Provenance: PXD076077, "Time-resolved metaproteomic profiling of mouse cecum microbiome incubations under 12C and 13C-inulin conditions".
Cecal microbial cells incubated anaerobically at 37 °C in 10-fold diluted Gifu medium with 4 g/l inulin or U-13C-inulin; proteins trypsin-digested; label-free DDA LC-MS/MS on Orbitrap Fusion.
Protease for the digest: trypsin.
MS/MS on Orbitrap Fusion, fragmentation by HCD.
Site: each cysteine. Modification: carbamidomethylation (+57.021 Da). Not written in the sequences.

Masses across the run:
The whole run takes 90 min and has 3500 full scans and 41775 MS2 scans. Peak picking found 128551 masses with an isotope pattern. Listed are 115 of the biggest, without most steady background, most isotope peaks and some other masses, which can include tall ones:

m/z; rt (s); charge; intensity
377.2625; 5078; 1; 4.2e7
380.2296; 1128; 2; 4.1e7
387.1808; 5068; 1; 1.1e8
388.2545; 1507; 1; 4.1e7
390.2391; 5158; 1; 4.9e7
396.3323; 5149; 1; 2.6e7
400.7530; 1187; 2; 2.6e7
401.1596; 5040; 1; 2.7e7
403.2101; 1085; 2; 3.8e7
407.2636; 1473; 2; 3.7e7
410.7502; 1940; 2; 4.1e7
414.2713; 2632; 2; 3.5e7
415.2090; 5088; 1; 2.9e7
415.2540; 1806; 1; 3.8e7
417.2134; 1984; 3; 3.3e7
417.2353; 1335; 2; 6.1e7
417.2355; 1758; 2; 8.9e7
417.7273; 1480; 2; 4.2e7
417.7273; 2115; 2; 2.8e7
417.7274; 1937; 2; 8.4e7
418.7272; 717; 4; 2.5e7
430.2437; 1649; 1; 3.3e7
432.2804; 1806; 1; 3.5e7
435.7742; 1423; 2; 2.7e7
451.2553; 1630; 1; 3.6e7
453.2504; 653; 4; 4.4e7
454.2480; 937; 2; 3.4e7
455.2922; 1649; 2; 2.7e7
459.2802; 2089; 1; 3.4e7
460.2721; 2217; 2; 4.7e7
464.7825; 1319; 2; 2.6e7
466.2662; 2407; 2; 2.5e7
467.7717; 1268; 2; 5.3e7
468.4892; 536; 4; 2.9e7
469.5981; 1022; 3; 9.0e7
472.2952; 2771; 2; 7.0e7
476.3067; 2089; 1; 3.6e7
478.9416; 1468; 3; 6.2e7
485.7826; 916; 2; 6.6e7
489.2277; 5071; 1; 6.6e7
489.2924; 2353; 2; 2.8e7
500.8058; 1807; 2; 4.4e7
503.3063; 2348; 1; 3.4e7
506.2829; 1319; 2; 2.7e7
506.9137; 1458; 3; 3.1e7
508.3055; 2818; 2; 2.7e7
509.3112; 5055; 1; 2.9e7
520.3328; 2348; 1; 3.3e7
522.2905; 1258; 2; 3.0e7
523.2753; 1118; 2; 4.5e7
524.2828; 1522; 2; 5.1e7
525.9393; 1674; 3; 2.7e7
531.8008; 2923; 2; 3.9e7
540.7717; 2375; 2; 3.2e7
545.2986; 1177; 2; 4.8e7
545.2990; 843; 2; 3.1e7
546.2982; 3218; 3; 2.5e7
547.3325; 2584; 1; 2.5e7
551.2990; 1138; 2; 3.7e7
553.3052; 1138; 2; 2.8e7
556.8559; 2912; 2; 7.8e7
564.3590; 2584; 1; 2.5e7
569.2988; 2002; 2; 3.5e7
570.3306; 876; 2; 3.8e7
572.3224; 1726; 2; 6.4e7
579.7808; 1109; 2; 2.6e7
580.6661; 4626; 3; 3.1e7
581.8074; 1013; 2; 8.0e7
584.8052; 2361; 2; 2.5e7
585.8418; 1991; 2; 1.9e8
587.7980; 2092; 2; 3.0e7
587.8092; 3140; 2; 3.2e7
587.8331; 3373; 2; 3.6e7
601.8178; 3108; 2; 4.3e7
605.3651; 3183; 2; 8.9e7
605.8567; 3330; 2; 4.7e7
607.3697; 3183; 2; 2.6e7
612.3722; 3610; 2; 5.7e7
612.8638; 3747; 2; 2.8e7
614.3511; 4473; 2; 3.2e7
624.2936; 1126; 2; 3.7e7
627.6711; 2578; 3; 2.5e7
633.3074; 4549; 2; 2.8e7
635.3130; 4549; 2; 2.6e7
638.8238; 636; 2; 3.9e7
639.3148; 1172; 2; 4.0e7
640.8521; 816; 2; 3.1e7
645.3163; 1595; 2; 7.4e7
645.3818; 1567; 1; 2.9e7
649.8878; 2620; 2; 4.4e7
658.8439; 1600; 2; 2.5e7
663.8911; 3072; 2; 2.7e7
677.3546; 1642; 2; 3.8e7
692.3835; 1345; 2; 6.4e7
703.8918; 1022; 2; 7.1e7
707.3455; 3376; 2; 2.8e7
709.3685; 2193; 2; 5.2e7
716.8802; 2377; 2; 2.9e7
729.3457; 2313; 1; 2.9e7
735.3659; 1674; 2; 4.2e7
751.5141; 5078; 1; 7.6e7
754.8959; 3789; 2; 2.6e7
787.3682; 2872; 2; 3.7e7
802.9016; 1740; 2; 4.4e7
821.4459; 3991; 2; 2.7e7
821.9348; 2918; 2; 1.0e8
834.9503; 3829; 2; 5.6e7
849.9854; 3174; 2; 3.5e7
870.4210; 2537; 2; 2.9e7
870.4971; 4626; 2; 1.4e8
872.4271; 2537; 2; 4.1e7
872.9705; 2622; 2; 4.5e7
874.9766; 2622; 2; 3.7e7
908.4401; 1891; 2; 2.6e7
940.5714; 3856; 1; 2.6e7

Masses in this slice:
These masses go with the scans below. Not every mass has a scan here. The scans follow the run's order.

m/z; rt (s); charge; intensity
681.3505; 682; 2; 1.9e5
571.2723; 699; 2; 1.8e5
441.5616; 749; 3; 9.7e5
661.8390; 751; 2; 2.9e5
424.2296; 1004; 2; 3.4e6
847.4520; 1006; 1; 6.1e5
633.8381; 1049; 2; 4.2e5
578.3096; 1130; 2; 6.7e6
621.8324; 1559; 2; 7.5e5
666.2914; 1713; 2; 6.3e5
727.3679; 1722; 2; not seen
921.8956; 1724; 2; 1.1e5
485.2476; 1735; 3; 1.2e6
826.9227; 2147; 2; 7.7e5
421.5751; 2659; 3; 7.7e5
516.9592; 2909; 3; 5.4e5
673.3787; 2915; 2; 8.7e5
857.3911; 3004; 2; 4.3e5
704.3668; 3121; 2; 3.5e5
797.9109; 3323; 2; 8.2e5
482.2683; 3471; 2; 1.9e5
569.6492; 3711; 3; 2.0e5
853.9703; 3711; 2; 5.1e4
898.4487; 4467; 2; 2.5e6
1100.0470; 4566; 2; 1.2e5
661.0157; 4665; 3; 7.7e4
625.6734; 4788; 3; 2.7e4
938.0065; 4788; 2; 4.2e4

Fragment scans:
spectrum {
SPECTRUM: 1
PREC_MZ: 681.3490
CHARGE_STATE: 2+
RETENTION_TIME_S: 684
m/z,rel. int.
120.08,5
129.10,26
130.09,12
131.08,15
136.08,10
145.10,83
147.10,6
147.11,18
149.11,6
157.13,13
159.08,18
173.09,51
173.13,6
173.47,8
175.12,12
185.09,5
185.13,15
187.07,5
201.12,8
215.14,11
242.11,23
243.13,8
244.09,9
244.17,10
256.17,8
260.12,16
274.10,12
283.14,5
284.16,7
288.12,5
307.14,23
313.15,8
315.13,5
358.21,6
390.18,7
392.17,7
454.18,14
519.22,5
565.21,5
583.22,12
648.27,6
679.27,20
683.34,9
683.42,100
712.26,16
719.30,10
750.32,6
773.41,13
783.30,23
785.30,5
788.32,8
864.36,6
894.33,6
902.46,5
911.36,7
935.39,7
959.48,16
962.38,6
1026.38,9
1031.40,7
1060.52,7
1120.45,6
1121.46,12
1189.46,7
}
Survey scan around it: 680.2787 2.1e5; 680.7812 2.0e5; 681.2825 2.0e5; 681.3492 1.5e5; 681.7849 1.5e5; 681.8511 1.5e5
Matched peaks: 129.10 (y1-H2O) | 130.09 (y1-NH3) | 147.11 (y1) | 173.13 (a2) | 201.12 (b2) | 244.17 (y2) | 284.16 (b3-H2O) | 358.21 (y3) | 773.41 (y7) | 902.46 (y8) | 959.48 (y9) | 1060.52 (y10)
First choice: LSTTGESTVQNPK [probable]

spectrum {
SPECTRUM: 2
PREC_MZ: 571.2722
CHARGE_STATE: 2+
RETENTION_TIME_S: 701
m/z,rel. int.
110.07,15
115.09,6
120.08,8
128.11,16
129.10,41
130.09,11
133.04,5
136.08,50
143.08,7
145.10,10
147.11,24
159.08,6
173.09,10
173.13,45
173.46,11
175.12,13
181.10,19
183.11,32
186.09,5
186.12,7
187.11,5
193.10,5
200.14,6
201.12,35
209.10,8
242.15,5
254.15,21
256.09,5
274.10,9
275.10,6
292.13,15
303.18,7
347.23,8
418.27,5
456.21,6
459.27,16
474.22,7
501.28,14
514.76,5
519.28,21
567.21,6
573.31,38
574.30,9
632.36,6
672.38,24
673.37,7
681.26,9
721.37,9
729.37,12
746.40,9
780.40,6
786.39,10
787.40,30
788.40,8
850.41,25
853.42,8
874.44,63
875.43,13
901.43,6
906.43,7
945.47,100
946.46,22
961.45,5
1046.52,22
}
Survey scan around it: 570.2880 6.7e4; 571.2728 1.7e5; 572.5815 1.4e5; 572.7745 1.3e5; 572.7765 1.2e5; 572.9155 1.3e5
Matched peaks: 129.10 (y1-H2O) | 130.09 (y1-NH3) | 136.08 (imm(Y)) | 147.11 (y1) | 275.10 (b2-NH3) | 292.13 (b2) | 347.23 (y3) | 418.27 (y4) | 721.37 (y7) | 850.41 (y8) | 961.45 (y9-NH3)
First choice: YQETSDASLK [secure]

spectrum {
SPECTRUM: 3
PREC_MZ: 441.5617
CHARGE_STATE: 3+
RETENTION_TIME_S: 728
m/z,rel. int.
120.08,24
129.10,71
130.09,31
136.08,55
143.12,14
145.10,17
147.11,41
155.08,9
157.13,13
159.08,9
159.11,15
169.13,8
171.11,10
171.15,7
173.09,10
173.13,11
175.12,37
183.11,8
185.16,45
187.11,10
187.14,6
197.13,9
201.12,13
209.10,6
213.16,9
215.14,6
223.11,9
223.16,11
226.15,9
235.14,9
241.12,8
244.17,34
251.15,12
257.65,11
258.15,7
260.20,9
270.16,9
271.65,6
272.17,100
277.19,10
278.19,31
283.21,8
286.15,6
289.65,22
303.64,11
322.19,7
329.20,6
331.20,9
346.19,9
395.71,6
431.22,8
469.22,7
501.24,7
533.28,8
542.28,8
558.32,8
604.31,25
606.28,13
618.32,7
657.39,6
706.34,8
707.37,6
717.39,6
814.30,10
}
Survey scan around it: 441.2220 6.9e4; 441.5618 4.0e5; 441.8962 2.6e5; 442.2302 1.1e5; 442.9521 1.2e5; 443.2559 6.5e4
Matched peaks: 129.10 (y1-H2O) | 130.09 (y1-NH3) | 147.11 (y1) | 223.11 (y4-NH3++) | 223.16 (a2) | 226.15 (y2-H2O) | 244.17 (y2) | 251.15 (b2) | 303.64 (b5++) | 322.19 (b3) | 331.20 (y3) | 395.71 (b7++) | 431.22 (b8++) | 469.22 (b4) | 533.28 (y5) | 542.28 (b5-CH4SO) | 604.31 (y6) | 606.28 (b5) | 717.39 (y7)
First choice: HLAM(+15.99)HIAAMSPK [secure]

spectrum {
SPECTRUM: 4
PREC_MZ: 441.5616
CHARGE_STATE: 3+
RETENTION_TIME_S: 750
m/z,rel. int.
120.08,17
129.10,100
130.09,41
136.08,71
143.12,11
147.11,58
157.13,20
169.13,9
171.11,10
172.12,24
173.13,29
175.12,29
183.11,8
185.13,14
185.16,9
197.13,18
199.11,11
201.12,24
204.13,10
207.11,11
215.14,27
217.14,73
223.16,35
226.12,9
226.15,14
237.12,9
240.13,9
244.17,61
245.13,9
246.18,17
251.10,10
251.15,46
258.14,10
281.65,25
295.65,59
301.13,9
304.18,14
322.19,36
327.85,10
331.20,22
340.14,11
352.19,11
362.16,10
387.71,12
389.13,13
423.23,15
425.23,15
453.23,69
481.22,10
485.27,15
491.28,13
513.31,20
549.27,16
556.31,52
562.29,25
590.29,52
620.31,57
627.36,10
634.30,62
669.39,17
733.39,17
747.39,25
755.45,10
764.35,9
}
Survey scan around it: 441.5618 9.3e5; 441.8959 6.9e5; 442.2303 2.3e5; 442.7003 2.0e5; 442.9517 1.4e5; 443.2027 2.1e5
The same precursor as scan 3 and at about the same time. A modification may sit on another residue here, which would move the fragments between the two sites. Shared peaks include scan 3's b2, b3, y1, y2 and y3.
Matched peaks: 129.10 (y1-H2O) | 130.09 (y1-NH3) | 147.11 (y1) | 223.16 (a2) | 226.15 (y2-H2O) | 244.17 (y2) | 251.15 (b2) | 295.65 (b5++) | 304.18 (b3-H2O) | 322.19 (b3) | 331.20 (y3) | 340.14 (internal AMH) | 352.19 (b6++) | 387.71 (b7++) | 423.23 (b8++) | 425.23 (a4) | 453.23 (b4) | 485.27 (y5-CH4SO) | 549.27 (y5) | 556.31 (y6-CH4SO) | 562.29 (a5) | 590.29 (b5) | 620.31 (y6) | 669.39 (y7-CH4SO) | 733.39 (y7)
First choice: HLAMHIAAM(+15.99)SPK [secure]

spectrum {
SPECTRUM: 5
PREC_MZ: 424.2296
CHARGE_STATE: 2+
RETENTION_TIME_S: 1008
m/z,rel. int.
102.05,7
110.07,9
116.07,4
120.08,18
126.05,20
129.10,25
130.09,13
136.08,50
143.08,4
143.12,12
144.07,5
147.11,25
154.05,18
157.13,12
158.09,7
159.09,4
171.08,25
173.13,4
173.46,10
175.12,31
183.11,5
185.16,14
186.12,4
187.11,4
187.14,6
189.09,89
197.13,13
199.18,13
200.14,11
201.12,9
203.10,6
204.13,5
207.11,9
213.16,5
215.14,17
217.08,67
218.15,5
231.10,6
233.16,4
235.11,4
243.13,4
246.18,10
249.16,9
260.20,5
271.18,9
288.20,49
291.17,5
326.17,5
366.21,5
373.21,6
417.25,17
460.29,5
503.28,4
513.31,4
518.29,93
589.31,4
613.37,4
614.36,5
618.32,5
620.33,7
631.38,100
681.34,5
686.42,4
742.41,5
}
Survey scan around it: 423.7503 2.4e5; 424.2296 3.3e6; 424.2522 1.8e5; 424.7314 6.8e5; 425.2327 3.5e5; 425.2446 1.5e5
Matched peaks: 102.05 (imm(E)) | 158.09 (y1-NH3) | 175.12 (y1) | 187.14 (internal IT-CO) | 189.09 (a2) | 197.13 (internal IT-H2O) | 203.10 (internal TE-CO) | 215.14 (internal IT) | 217.08 (b2) | 231.10 (internal TE) | 243.13 (internal EI) | 271.18 (y2-NH3) | 288.20 (y2) | 417.25 (y3) | 518.29 (y4) | 613.37 (y5-H2O) | 631.38 (y5) | 742.41 (y6-H2O)
First choice: SEITELR [probable]

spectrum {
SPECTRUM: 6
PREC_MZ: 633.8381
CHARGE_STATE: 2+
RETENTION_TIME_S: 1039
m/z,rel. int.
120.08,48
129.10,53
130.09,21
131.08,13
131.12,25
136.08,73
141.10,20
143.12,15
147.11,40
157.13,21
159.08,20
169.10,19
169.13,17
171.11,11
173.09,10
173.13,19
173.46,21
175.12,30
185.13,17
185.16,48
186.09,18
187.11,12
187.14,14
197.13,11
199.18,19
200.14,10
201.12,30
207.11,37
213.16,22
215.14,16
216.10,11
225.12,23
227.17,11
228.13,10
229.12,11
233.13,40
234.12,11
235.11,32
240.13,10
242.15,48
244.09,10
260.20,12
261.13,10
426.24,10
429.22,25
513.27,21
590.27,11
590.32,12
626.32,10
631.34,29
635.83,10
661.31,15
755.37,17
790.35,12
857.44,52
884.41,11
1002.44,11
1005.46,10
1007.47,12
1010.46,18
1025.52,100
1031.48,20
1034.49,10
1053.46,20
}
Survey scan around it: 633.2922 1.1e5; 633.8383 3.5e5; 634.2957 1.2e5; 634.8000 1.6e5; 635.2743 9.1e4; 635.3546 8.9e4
Matched peaks: 129.10 (y1-H2O) | 130.09 (y1-NH3) | 147.11 (y1) | 225.12 (b2-NH3) | 242.15 (b2) | 429.22 (y7++) | 513.27 (y9++) | 857.44 (y7) | 1025.52 (y9)
First choice: IQPAPQELQDK [probable]

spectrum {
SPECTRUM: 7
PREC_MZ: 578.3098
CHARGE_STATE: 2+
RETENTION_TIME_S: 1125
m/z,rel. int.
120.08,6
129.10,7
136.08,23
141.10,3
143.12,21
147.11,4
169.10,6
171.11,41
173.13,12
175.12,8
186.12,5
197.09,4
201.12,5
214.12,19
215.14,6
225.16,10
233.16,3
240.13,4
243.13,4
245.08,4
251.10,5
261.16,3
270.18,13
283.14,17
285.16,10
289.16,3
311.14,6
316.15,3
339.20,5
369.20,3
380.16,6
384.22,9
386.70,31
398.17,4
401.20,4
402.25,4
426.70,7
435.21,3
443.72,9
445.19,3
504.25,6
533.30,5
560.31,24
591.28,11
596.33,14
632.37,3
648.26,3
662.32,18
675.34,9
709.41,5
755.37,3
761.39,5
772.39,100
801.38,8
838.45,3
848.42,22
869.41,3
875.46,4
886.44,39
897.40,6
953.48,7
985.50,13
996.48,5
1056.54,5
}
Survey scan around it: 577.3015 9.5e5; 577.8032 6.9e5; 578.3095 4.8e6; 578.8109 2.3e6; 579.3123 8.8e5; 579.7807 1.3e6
Matched peaks: 143.12 (a2) | 171.11 (b2) | 175.12 (y1) | 186.12 (internal VN-CO) | 214.12 (internal VN) | 215.14 (internal TL) | 270.18 (b3) | 285.16 (internal AVN) | 289.16 (y2) | 384.22 (b4) | 386.70 (y7++) | 402.25 (y3) | 435.21 (y8-NH3++) | 443.72 (y8++) | 560.31 (y5) | 675.34 (y6) | 755.37 (y7-NH3) | 772.39 (y7) | 869.41 (y8-NH3) | 886.44 (y8) | 985.50 (y9) | 1056.54 (y10)
First choice: VAVNPDGTLNR [secure]

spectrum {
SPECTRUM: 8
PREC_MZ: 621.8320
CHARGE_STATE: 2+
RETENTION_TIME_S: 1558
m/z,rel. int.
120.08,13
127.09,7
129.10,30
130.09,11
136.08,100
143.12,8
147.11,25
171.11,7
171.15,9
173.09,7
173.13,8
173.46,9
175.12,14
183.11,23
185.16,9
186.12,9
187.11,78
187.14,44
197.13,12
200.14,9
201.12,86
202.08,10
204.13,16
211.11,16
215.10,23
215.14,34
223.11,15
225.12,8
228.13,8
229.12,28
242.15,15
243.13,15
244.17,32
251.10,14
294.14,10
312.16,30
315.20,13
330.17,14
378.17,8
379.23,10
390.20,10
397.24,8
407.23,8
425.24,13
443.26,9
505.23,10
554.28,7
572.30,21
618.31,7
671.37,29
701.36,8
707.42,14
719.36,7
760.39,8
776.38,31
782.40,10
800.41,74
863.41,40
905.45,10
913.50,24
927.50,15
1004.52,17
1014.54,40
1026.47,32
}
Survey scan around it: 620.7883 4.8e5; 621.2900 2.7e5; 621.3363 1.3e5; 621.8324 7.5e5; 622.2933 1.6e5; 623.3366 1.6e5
Matched peaks: 129.10 (y1-H2O) | 130.09 (y1-NH3) | 147.11 (y1) | 201.12 (a2) | 211.11 (b2-H2O) | 229.12 (b2) | 244.17 (y2) | 312.16 (b3-H2O) | 315.20 (y3) | 330.17 (b3) | 425.24 (b4-H2O) | 554.28 (b5-H2O) | 913.50 (y8) | 1014.54 (y9)
First choice: EVTIEVEQAPK [secure]

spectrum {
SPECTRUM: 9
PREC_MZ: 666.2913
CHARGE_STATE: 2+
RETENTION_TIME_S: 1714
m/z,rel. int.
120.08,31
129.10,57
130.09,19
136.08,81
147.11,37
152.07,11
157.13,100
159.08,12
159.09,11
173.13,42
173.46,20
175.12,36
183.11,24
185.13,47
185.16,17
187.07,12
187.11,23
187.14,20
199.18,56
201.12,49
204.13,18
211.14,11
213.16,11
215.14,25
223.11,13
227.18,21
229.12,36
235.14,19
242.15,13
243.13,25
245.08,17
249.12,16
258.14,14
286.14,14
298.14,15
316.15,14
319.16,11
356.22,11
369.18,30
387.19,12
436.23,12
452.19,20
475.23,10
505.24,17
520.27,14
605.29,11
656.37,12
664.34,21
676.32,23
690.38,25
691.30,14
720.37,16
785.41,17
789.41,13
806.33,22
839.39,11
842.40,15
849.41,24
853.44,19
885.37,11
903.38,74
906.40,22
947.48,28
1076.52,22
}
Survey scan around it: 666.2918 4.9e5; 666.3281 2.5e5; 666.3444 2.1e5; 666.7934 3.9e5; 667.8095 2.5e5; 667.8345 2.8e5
Matched peaks: 129.10 (y1-H2O) | 130.09 (y1-NH3) | 147.11 (y1) | 157.13 (a2) | 159.09 (imm(W)) | 185.13 (b2) | 319.16 (y3) | 452.19 (y8++) | 505.24 (y4) | 691.30 (y6) | 806.33 (y7) | 885.37 (y8-H2O) | 903.38 (y8)
First choice: ALEDPDGEWGDK [secure]

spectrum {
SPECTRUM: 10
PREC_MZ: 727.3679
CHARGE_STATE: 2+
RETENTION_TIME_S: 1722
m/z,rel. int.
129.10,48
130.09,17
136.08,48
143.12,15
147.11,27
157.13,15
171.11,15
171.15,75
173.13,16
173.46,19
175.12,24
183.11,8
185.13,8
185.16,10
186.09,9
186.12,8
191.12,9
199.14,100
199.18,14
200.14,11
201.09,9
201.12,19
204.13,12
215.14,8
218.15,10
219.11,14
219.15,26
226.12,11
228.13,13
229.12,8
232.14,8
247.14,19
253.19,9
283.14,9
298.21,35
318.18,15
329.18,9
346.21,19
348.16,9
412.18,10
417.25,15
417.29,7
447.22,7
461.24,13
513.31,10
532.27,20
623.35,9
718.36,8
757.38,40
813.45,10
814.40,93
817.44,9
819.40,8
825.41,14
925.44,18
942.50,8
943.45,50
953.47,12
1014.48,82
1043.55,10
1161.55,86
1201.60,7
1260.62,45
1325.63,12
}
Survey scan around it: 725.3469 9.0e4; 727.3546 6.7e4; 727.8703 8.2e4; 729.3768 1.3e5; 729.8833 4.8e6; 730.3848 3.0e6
Matched peaks: 175.12 (y1) | 186.12 (b2) | 623.35 (y5) | 718.36 (precursor-H2O++) | 825.41 (y7) | 953.47 (y8) | 1325.63 (y12)
First choice: KGSDLQSDITFSR [probable]

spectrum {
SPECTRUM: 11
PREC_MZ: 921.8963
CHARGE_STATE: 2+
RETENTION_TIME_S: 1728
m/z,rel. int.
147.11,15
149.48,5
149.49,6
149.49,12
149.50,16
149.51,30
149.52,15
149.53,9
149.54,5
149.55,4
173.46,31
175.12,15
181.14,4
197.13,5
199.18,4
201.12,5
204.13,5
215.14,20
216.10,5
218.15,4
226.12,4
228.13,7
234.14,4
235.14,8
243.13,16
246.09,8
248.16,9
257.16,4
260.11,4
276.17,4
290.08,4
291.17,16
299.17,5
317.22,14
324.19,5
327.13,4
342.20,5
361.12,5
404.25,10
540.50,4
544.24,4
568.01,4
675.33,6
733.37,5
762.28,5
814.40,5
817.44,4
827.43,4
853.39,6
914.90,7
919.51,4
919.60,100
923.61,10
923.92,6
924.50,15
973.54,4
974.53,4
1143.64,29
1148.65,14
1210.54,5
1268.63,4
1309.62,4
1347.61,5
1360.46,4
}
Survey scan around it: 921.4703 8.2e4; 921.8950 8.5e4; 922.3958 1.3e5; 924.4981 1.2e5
Matched peaks: 147.11 (y1) | 246.09 (b2) | 248.16 (y2) | 762.28 (b6) | 853.39 (y7) | 1210.54 (y10)
First choice: MNYSHEVENMCTVTK [probable]

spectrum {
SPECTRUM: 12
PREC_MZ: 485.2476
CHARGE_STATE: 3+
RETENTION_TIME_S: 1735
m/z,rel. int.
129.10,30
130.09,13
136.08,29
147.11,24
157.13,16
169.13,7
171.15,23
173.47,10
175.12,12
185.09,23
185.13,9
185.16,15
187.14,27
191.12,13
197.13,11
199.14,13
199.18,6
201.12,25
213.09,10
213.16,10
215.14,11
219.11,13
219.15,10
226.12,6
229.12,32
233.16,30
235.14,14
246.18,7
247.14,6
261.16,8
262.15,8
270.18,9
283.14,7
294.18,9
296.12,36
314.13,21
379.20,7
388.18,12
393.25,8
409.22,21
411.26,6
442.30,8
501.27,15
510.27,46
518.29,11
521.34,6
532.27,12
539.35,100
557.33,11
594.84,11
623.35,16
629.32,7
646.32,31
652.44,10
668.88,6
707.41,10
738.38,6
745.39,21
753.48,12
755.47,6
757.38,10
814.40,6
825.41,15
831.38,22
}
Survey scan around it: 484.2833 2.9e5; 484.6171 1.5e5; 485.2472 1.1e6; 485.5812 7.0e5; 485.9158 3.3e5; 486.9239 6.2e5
The same neutral mass as scan 10, in a different charge state and at about the same time. The peaks in common include scan 10's y1, y5 and y7.
Matched peaks: 175.12 (y1) | 262.15 (y2) | 388.18 (b4) | 409.22 (y3) | 501.27 (b5) | 510.27 (y4) | 623.35 (y5) | 629.32 (b6) | 738.38 (y6) | 825.41 (y7) | 831.38 (b8)
First choice: KGSDLQSDITFSR [secure]

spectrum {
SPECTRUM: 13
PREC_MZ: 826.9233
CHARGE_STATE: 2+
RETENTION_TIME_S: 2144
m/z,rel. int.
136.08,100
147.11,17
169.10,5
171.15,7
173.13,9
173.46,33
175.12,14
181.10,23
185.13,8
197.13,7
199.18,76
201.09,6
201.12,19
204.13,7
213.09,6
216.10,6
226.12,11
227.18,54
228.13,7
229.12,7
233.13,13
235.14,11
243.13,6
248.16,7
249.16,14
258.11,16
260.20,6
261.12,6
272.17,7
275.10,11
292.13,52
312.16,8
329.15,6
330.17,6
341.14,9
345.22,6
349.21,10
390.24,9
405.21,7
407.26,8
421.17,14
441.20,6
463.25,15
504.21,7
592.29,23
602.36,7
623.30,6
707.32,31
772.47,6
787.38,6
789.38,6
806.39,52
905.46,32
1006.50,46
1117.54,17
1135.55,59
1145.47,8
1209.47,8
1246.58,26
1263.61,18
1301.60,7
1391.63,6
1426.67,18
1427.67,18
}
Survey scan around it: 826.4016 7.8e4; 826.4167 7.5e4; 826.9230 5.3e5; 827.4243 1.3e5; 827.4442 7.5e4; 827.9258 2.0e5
Matched peaks: 136.08 (imm(Y)) | 147.11 (y1) | 173.13 (internal TV-CO) | 199.18 (a2) | 201.12 (internal TV) | 216.10 (internal NT) | 227.18 (b2) | 248.16 (y2) | 258.11 (internal QE) | 292.13 (internal YQ) | 312.16 (internal ETV-H2O) | 330.17 (internal ETV) | 349.21 (y3) | 390.24 (b3) | 405.21 (internal LYQ) | 421.17 (internal YQE) | 463.25 (y4) | 592.29 (y5) | 623.30 (y11-H2O++) | 707.32 (y6) | 806.39 (y7) | 905.46 (y8) | 1006.50 (y9) | 1117.54 (y10-H2O) | 1135.55 (y10) | 1246.58 (y11-NH3) | 1263.61 (y11) | 1426.67 (y12) | 1427.67 (y12 13C)
First choice: LLYQETVVDENTTK [secure]

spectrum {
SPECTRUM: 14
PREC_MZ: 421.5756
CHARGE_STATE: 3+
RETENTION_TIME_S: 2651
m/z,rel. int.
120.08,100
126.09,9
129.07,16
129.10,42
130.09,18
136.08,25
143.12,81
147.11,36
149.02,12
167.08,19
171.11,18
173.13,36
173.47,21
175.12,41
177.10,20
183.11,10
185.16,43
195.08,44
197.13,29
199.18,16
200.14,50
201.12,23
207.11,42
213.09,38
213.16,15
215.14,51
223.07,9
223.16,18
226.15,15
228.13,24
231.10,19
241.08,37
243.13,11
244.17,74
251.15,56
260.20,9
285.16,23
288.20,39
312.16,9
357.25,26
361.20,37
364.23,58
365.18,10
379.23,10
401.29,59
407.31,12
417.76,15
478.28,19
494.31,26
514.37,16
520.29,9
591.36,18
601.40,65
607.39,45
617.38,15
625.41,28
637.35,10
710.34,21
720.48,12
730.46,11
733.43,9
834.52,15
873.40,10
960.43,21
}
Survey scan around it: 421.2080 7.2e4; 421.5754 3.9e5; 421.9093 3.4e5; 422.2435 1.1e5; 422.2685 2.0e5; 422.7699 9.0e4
Matched peaks: 129.10 (y1-H2O) | 130.09 (y1-NH3) | 147.11 (y1) | 226.15 (y2-H2O) | 231.10 (a2) | 241.08 (b2-H2O) | 244.17 (y2) | 357.25 (y3) | 417.76 (y7++) | 494.31 (y4) | 607.39 (y5) | 720.48 (y6) | 834.52 (y7)
First choice: EEGLNIIHLPK [secure]

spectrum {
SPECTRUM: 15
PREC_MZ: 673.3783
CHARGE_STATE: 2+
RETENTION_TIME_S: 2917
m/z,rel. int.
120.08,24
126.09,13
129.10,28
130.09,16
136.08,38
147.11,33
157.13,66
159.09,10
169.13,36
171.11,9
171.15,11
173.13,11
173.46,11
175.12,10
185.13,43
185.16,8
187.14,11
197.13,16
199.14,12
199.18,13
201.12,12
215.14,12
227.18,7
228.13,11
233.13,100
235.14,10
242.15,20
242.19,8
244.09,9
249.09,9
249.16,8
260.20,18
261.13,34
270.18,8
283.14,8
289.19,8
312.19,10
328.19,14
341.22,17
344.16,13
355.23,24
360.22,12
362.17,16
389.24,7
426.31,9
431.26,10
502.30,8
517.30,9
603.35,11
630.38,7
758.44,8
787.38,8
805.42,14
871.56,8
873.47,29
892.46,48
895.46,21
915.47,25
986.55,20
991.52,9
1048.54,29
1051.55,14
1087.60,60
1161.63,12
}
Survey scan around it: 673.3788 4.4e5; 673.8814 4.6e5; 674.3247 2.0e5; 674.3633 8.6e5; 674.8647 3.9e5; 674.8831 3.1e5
Matched peaks: 129.10 (y1-H2O) | 130.09 (y1-NH3) | 147.11 (y1) | 157.13 (a2) | 185.13 (b2) | 201.12 (y2-NH3) | 270.18 (internal LGV) | 289.19 (y3) | 355.23 (b4) | 360.22 (y4) | 431.26 (y5) | 502.30 (y6) | 603.35 (y7) | 805.42 (y9) | 892.46 (y10) | 991.52 (y11) | 1048.54 (y12) | 1161.63 (y13)
First choice: AILGVSMATAAAAAK [secure]

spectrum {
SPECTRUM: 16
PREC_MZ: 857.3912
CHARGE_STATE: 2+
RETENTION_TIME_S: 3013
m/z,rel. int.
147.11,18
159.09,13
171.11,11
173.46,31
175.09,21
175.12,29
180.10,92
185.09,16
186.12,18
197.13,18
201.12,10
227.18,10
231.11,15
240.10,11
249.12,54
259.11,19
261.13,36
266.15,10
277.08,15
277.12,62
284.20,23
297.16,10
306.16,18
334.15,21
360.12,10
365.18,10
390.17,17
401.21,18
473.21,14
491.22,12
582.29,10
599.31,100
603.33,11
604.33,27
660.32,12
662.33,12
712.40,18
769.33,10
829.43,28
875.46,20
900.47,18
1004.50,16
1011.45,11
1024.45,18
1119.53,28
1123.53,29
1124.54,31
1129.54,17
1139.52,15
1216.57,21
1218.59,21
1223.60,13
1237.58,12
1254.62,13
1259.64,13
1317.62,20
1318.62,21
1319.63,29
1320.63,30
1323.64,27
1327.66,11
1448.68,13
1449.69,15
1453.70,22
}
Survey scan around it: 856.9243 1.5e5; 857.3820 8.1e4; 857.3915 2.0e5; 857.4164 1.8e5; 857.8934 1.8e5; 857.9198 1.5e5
Matched peaks: 147.11 (y1) | 159.09 (imm(W)) | 186.12 (y2-H2O) | 306.16 (a2) | 334.15 (b2) | 1024.45 (y9) | 1123.53 (y10) | 1124.54 (y10 13C)
First choice: FWEQVEEGQEFTGK [probable]

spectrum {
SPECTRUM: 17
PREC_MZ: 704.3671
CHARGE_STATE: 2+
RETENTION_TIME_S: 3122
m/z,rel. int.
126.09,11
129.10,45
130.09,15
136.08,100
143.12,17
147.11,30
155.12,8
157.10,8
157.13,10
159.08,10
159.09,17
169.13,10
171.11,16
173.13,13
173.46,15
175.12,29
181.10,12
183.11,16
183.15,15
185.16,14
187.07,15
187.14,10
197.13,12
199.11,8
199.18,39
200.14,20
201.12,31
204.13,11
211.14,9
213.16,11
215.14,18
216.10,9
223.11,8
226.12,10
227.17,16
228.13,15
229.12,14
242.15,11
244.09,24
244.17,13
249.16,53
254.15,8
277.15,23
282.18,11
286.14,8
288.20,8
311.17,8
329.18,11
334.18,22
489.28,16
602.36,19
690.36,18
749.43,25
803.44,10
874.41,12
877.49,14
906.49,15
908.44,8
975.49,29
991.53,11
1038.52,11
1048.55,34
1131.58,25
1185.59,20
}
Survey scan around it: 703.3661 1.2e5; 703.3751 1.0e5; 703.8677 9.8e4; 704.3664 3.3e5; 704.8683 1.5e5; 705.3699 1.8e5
Matched peaks: 129.10 (y1-H2O) | 130.09 (y1-NH3) | 136.08 (imm(Y)) | 147.11 (y1) | 244.17 (y2) | 249.16 (a2) | 277.15 (b2) | 286.14 (internal GDI) | 334.18 (b3) | 690.36 (y6) | 803.44 (y7) | 975.49 (y9) | 1131.58 (y11)
First choice: YLGVGDIGFNQPK [secure]

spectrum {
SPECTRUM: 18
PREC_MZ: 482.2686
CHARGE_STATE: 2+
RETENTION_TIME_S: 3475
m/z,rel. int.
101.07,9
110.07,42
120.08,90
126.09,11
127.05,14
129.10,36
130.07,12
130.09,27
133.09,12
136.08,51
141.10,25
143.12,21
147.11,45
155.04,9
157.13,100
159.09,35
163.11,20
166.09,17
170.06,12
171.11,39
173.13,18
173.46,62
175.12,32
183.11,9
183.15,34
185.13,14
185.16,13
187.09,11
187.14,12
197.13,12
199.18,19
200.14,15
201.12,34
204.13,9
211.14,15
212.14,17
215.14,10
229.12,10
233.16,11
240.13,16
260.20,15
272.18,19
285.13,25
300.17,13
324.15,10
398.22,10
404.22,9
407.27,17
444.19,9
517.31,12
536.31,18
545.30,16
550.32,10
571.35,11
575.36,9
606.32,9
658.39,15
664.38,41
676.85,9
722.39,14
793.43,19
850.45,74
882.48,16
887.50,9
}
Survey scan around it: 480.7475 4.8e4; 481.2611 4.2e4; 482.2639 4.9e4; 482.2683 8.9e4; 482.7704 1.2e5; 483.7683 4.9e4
Matched peaks: 120.08 (imm(F)) | 129.10 (y1-H2O) | 130.09 (y1-NH3) | 143.12 (a2) | 147.11 (y1) | 159.09 (imm(W)) | 171.11 (b2) | 260.20 (y2) | 407.27 (y3) | 444.19 (internal GAWE) | 536.31 (y4) | 722.39 (y5) | 793.43 (y6) | 850.45 (y7)
First choice: LGAWEFLK [probable]

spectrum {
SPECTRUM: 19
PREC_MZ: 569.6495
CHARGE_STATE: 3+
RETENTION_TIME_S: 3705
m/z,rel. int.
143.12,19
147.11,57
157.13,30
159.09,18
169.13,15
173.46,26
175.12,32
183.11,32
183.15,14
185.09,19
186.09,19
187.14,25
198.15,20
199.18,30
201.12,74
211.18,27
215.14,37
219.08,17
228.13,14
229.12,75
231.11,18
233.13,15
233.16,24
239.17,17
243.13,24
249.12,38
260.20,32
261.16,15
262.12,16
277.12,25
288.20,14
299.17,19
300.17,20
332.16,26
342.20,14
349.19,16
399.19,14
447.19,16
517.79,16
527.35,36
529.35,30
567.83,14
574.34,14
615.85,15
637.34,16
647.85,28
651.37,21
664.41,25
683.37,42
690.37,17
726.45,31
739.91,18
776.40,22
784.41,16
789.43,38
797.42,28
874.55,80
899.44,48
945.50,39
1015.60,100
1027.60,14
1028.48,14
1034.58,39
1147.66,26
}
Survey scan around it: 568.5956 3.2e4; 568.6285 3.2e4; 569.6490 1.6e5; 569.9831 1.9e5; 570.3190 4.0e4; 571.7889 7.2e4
Matched peaks: 147.11 (y1) | 187.14 (y3++) | 201.12 (a2) | 229.12 (b2) | 260.20 (y2) | 332.16 (internal IAM(+15.99)) | 342.20 (b3) | 447.19 (internal DIAM(+15.99)) | 517.79 (y9++) | 527.35 (y5) | 574.34 (y10++) | 615.85 (y11-CH4SO++) | 647.85 (y11++) | 651.37 (y12-CH4SO++) | 664.41 (y6) | 683.37 (y12++) | 739.91 (y13++) | 797.42 (y14++) | 874.55 (y8) | 1034.58 (y9) | 1147.66 (y10)
First choice: LDIAM(+15.99)ICPLHGPILK [secure]

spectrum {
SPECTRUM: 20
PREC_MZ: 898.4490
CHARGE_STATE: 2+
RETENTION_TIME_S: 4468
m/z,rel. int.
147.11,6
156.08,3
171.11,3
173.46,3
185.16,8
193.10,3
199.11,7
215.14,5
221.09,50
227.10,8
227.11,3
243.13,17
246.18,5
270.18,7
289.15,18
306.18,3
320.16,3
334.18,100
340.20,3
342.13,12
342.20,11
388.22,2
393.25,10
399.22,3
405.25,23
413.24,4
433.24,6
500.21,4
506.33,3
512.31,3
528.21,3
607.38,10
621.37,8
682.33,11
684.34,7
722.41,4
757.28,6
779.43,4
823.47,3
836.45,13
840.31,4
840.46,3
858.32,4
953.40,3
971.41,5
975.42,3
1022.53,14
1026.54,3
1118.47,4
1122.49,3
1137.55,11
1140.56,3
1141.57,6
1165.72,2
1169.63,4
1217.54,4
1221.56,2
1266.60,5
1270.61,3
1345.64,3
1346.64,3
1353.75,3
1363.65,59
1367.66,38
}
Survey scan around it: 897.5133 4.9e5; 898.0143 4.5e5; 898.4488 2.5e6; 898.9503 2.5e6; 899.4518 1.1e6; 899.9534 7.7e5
Matched peaks: 147.11 (y1) | 171.11 (internal GL) | 193.10 (a2) | 199.11 (internal PE-CO) | 215.14 (internal TI) | 221.09 (b2) | 227.10 (internal PE) | 246.18 (y2) | 270.18 (internal GLV) | 306.18 (a3) | 334.18 (b3) | 342.13 (internal PED) | 393.25 (y3) | 405.25 (a4) | 433.24 (b4) | 506.33 (y4) | 528.21 (internal PEDW) | 607.38 (y5) | 682.33 (y12++) | 722.41 (y6) | 779.43 (y7) | 836.45 (y8) | 1022.53 (y9) | 1137.55 (y10) | 1266.60 (y11) | 1345.64 (y12-H2O) | 1346.64 (y12-H2O 13C) | 1363.65 (y12)
First choice: YGLVPEDWGGDTIFVK [secure]

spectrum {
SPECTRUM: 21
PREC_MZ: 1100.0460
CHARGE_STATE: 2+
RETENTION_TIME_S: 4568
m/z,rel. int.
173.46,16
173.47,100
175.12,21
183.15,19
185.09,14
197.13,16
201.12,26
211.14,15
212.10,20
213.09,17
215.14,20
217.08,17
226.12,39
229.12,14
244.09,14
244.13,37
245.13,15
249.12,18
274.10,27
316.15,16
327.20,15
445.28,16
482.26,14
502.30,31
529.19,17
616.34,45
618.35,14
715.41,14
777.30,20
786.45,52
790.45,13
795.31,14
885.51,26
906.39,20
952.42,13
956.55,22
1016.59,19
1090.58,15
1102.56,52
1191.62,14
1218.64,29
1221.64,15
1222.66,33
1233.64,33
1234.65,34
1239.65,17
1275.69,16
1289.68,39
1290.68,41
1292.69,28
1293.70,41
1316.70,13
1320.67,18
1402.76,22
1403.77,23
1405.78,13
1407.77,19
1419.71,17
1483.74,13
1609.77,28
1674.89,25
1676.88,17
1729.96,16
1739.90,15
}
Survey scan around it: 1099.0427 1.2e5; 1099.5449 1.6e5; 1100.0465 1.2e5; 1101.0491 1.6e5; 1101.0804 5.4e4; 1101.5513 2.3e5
Matched peaks: 274.10 (b3) | 445.28 (y4) | 502.30 (y5) | 529.19 (b6-H2O) | 616.34 (y6) | 715.41 (y7) | 777.30 (b8-H2O) | 786.45 (y8) | 795.31 (b8) | 885.51 (y9) | 956.55 (y10) | 1218.64 (y12) | 1289.68 (y13) | 1290.68 (y13 13C) | 1402.76 (y14)
First choice: SGETGDTFIADFAVAVNGGQLK picked at isotope +2 [secure]

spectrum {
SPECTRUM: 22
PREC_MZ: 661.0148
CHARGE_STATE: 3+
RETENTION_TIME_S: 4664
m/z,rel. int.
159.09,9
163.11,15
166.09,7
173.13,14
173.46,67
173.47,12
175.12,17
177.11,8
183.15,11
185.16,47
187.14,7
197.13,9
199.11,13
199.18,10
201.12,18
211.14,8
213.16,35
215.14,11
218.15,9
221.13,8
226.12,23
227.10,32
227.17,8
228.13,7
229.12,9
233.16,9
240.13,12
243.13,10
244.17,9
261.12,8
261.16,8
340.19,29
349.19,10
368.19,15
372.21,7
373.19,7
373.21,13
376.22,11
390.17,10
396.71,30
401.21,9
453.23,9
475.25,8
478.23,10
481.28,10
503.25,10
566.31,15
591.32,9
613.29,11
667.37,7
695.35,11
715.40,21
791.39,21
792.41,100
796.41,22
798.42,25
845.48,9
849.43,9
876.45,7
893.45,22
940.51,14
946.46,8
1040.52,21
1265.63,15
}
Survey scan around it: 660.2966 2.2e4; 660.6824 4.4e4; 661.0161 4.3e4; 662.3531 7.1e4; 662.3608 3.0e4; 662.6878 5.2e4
Matched peaks: 175.12 (y1) | 185.16 (a2) | 213.16 (b2) | 340.19 (internal PEL) | 373.19 (internal PQF) | 376.22 (b3) | 390.17 (internal YPE) | 396.71 (y6++) | 453.23 (y3) | 503.25 (internal YPEL) | 566.31 (y4) | 695.35 (y5) | 715.40 (b6) | 792.41 (y6) | 893.45 (y7) | 940.51 (b8) | 1040.52 (y8) | 1265.63 (y10)
First choice: IVYPELPQFTPEIFMR picked at isotope +1 [secure]

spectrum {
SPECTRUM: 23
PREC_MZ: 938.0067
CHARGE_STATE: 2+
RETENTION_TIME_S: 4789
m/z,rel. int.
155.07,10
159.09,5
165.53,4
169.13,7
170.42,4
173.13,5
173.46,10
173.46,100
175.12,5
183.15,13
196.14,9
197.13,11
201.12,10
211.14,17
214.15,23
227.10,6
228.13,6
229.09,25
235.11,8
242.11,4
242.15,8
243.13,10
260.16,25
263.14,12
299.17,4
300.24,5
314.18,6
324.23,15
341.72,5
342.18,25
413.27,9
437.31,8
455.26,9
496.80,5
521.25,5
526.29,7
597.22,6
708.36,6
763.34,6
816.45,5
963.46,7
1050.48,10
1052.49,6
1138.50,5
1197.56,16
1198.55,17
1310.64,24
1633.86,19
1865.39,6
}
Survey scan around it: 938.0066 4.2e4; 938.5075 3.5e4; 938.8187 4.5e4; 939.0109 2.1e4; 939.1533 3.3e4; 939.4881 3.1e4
Matched peaks: 175.12 (y1) | 214.15 (a2) | 242.15 (b2) | 324.23 (internal IPL) | 437.31 (internal IPLI) | 763.34 (y6) | 963.46 (y8) | 1050.48 (y9) | 1197.56 (y10) | 1310.64 (y11) | 1633.86 (y14)
First choice: QIPLIIFSSLVNDEMR [probable]

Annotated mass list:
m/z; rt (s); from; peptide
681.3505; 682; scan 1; LSTTGESTVQNPK
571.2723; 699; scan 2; YQETSDASLK
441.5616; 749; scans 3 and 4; HLAMHIAAM(+15.99)SPK
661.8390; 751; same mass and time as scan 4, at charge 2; HLAMHIAAM(+15.99)SPK
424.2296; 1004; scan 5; SEITELR
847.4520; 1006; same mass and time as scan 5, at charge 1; SEITELR
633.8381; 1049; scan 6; IQPAPQELQDK
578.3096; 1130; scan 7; VAVNPDGTLNR
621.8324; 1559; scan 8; EVTIEVEQAPK
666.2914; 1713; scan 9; ALEDPDGEWGDK
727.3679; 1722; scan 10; KGSDLQSDITFSR
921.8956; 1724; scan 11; MNYSHEVENMCTVTK
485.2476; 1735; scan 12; KGSDLQSDITFSR
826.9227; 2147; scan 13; LLYQETVVDENTTK
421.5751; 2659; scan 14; EEGLNIIHLPK
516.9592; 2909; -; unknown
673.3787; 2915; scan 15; AILGVSMATAAAAAK
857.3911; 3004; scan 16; FWEQVEEGQEFTGK
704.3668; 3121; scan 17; YLGVGDIGFNQPK
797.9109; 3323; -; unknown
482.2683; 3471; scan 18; LGAWEFLK
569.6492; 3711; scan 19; LDIAM(+15.99)ICPLHGPILK
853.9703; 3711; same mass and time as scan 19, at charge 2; LDIAM(+15.99)ICPLHGPILK
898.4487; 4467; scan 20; YGLVPEDWGGDTIFVK
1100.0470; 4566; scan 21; SGETGDTFIADFAVAVNGGQLK picked at isotope +2
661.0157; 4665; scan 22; IVYPELPQFTPEIFMR picked at isotope +1
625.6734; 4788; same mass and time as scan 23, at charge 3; QIPLIIFSSLVNDEMR
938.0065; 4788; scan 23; QIPLIIFSSLVNDEMR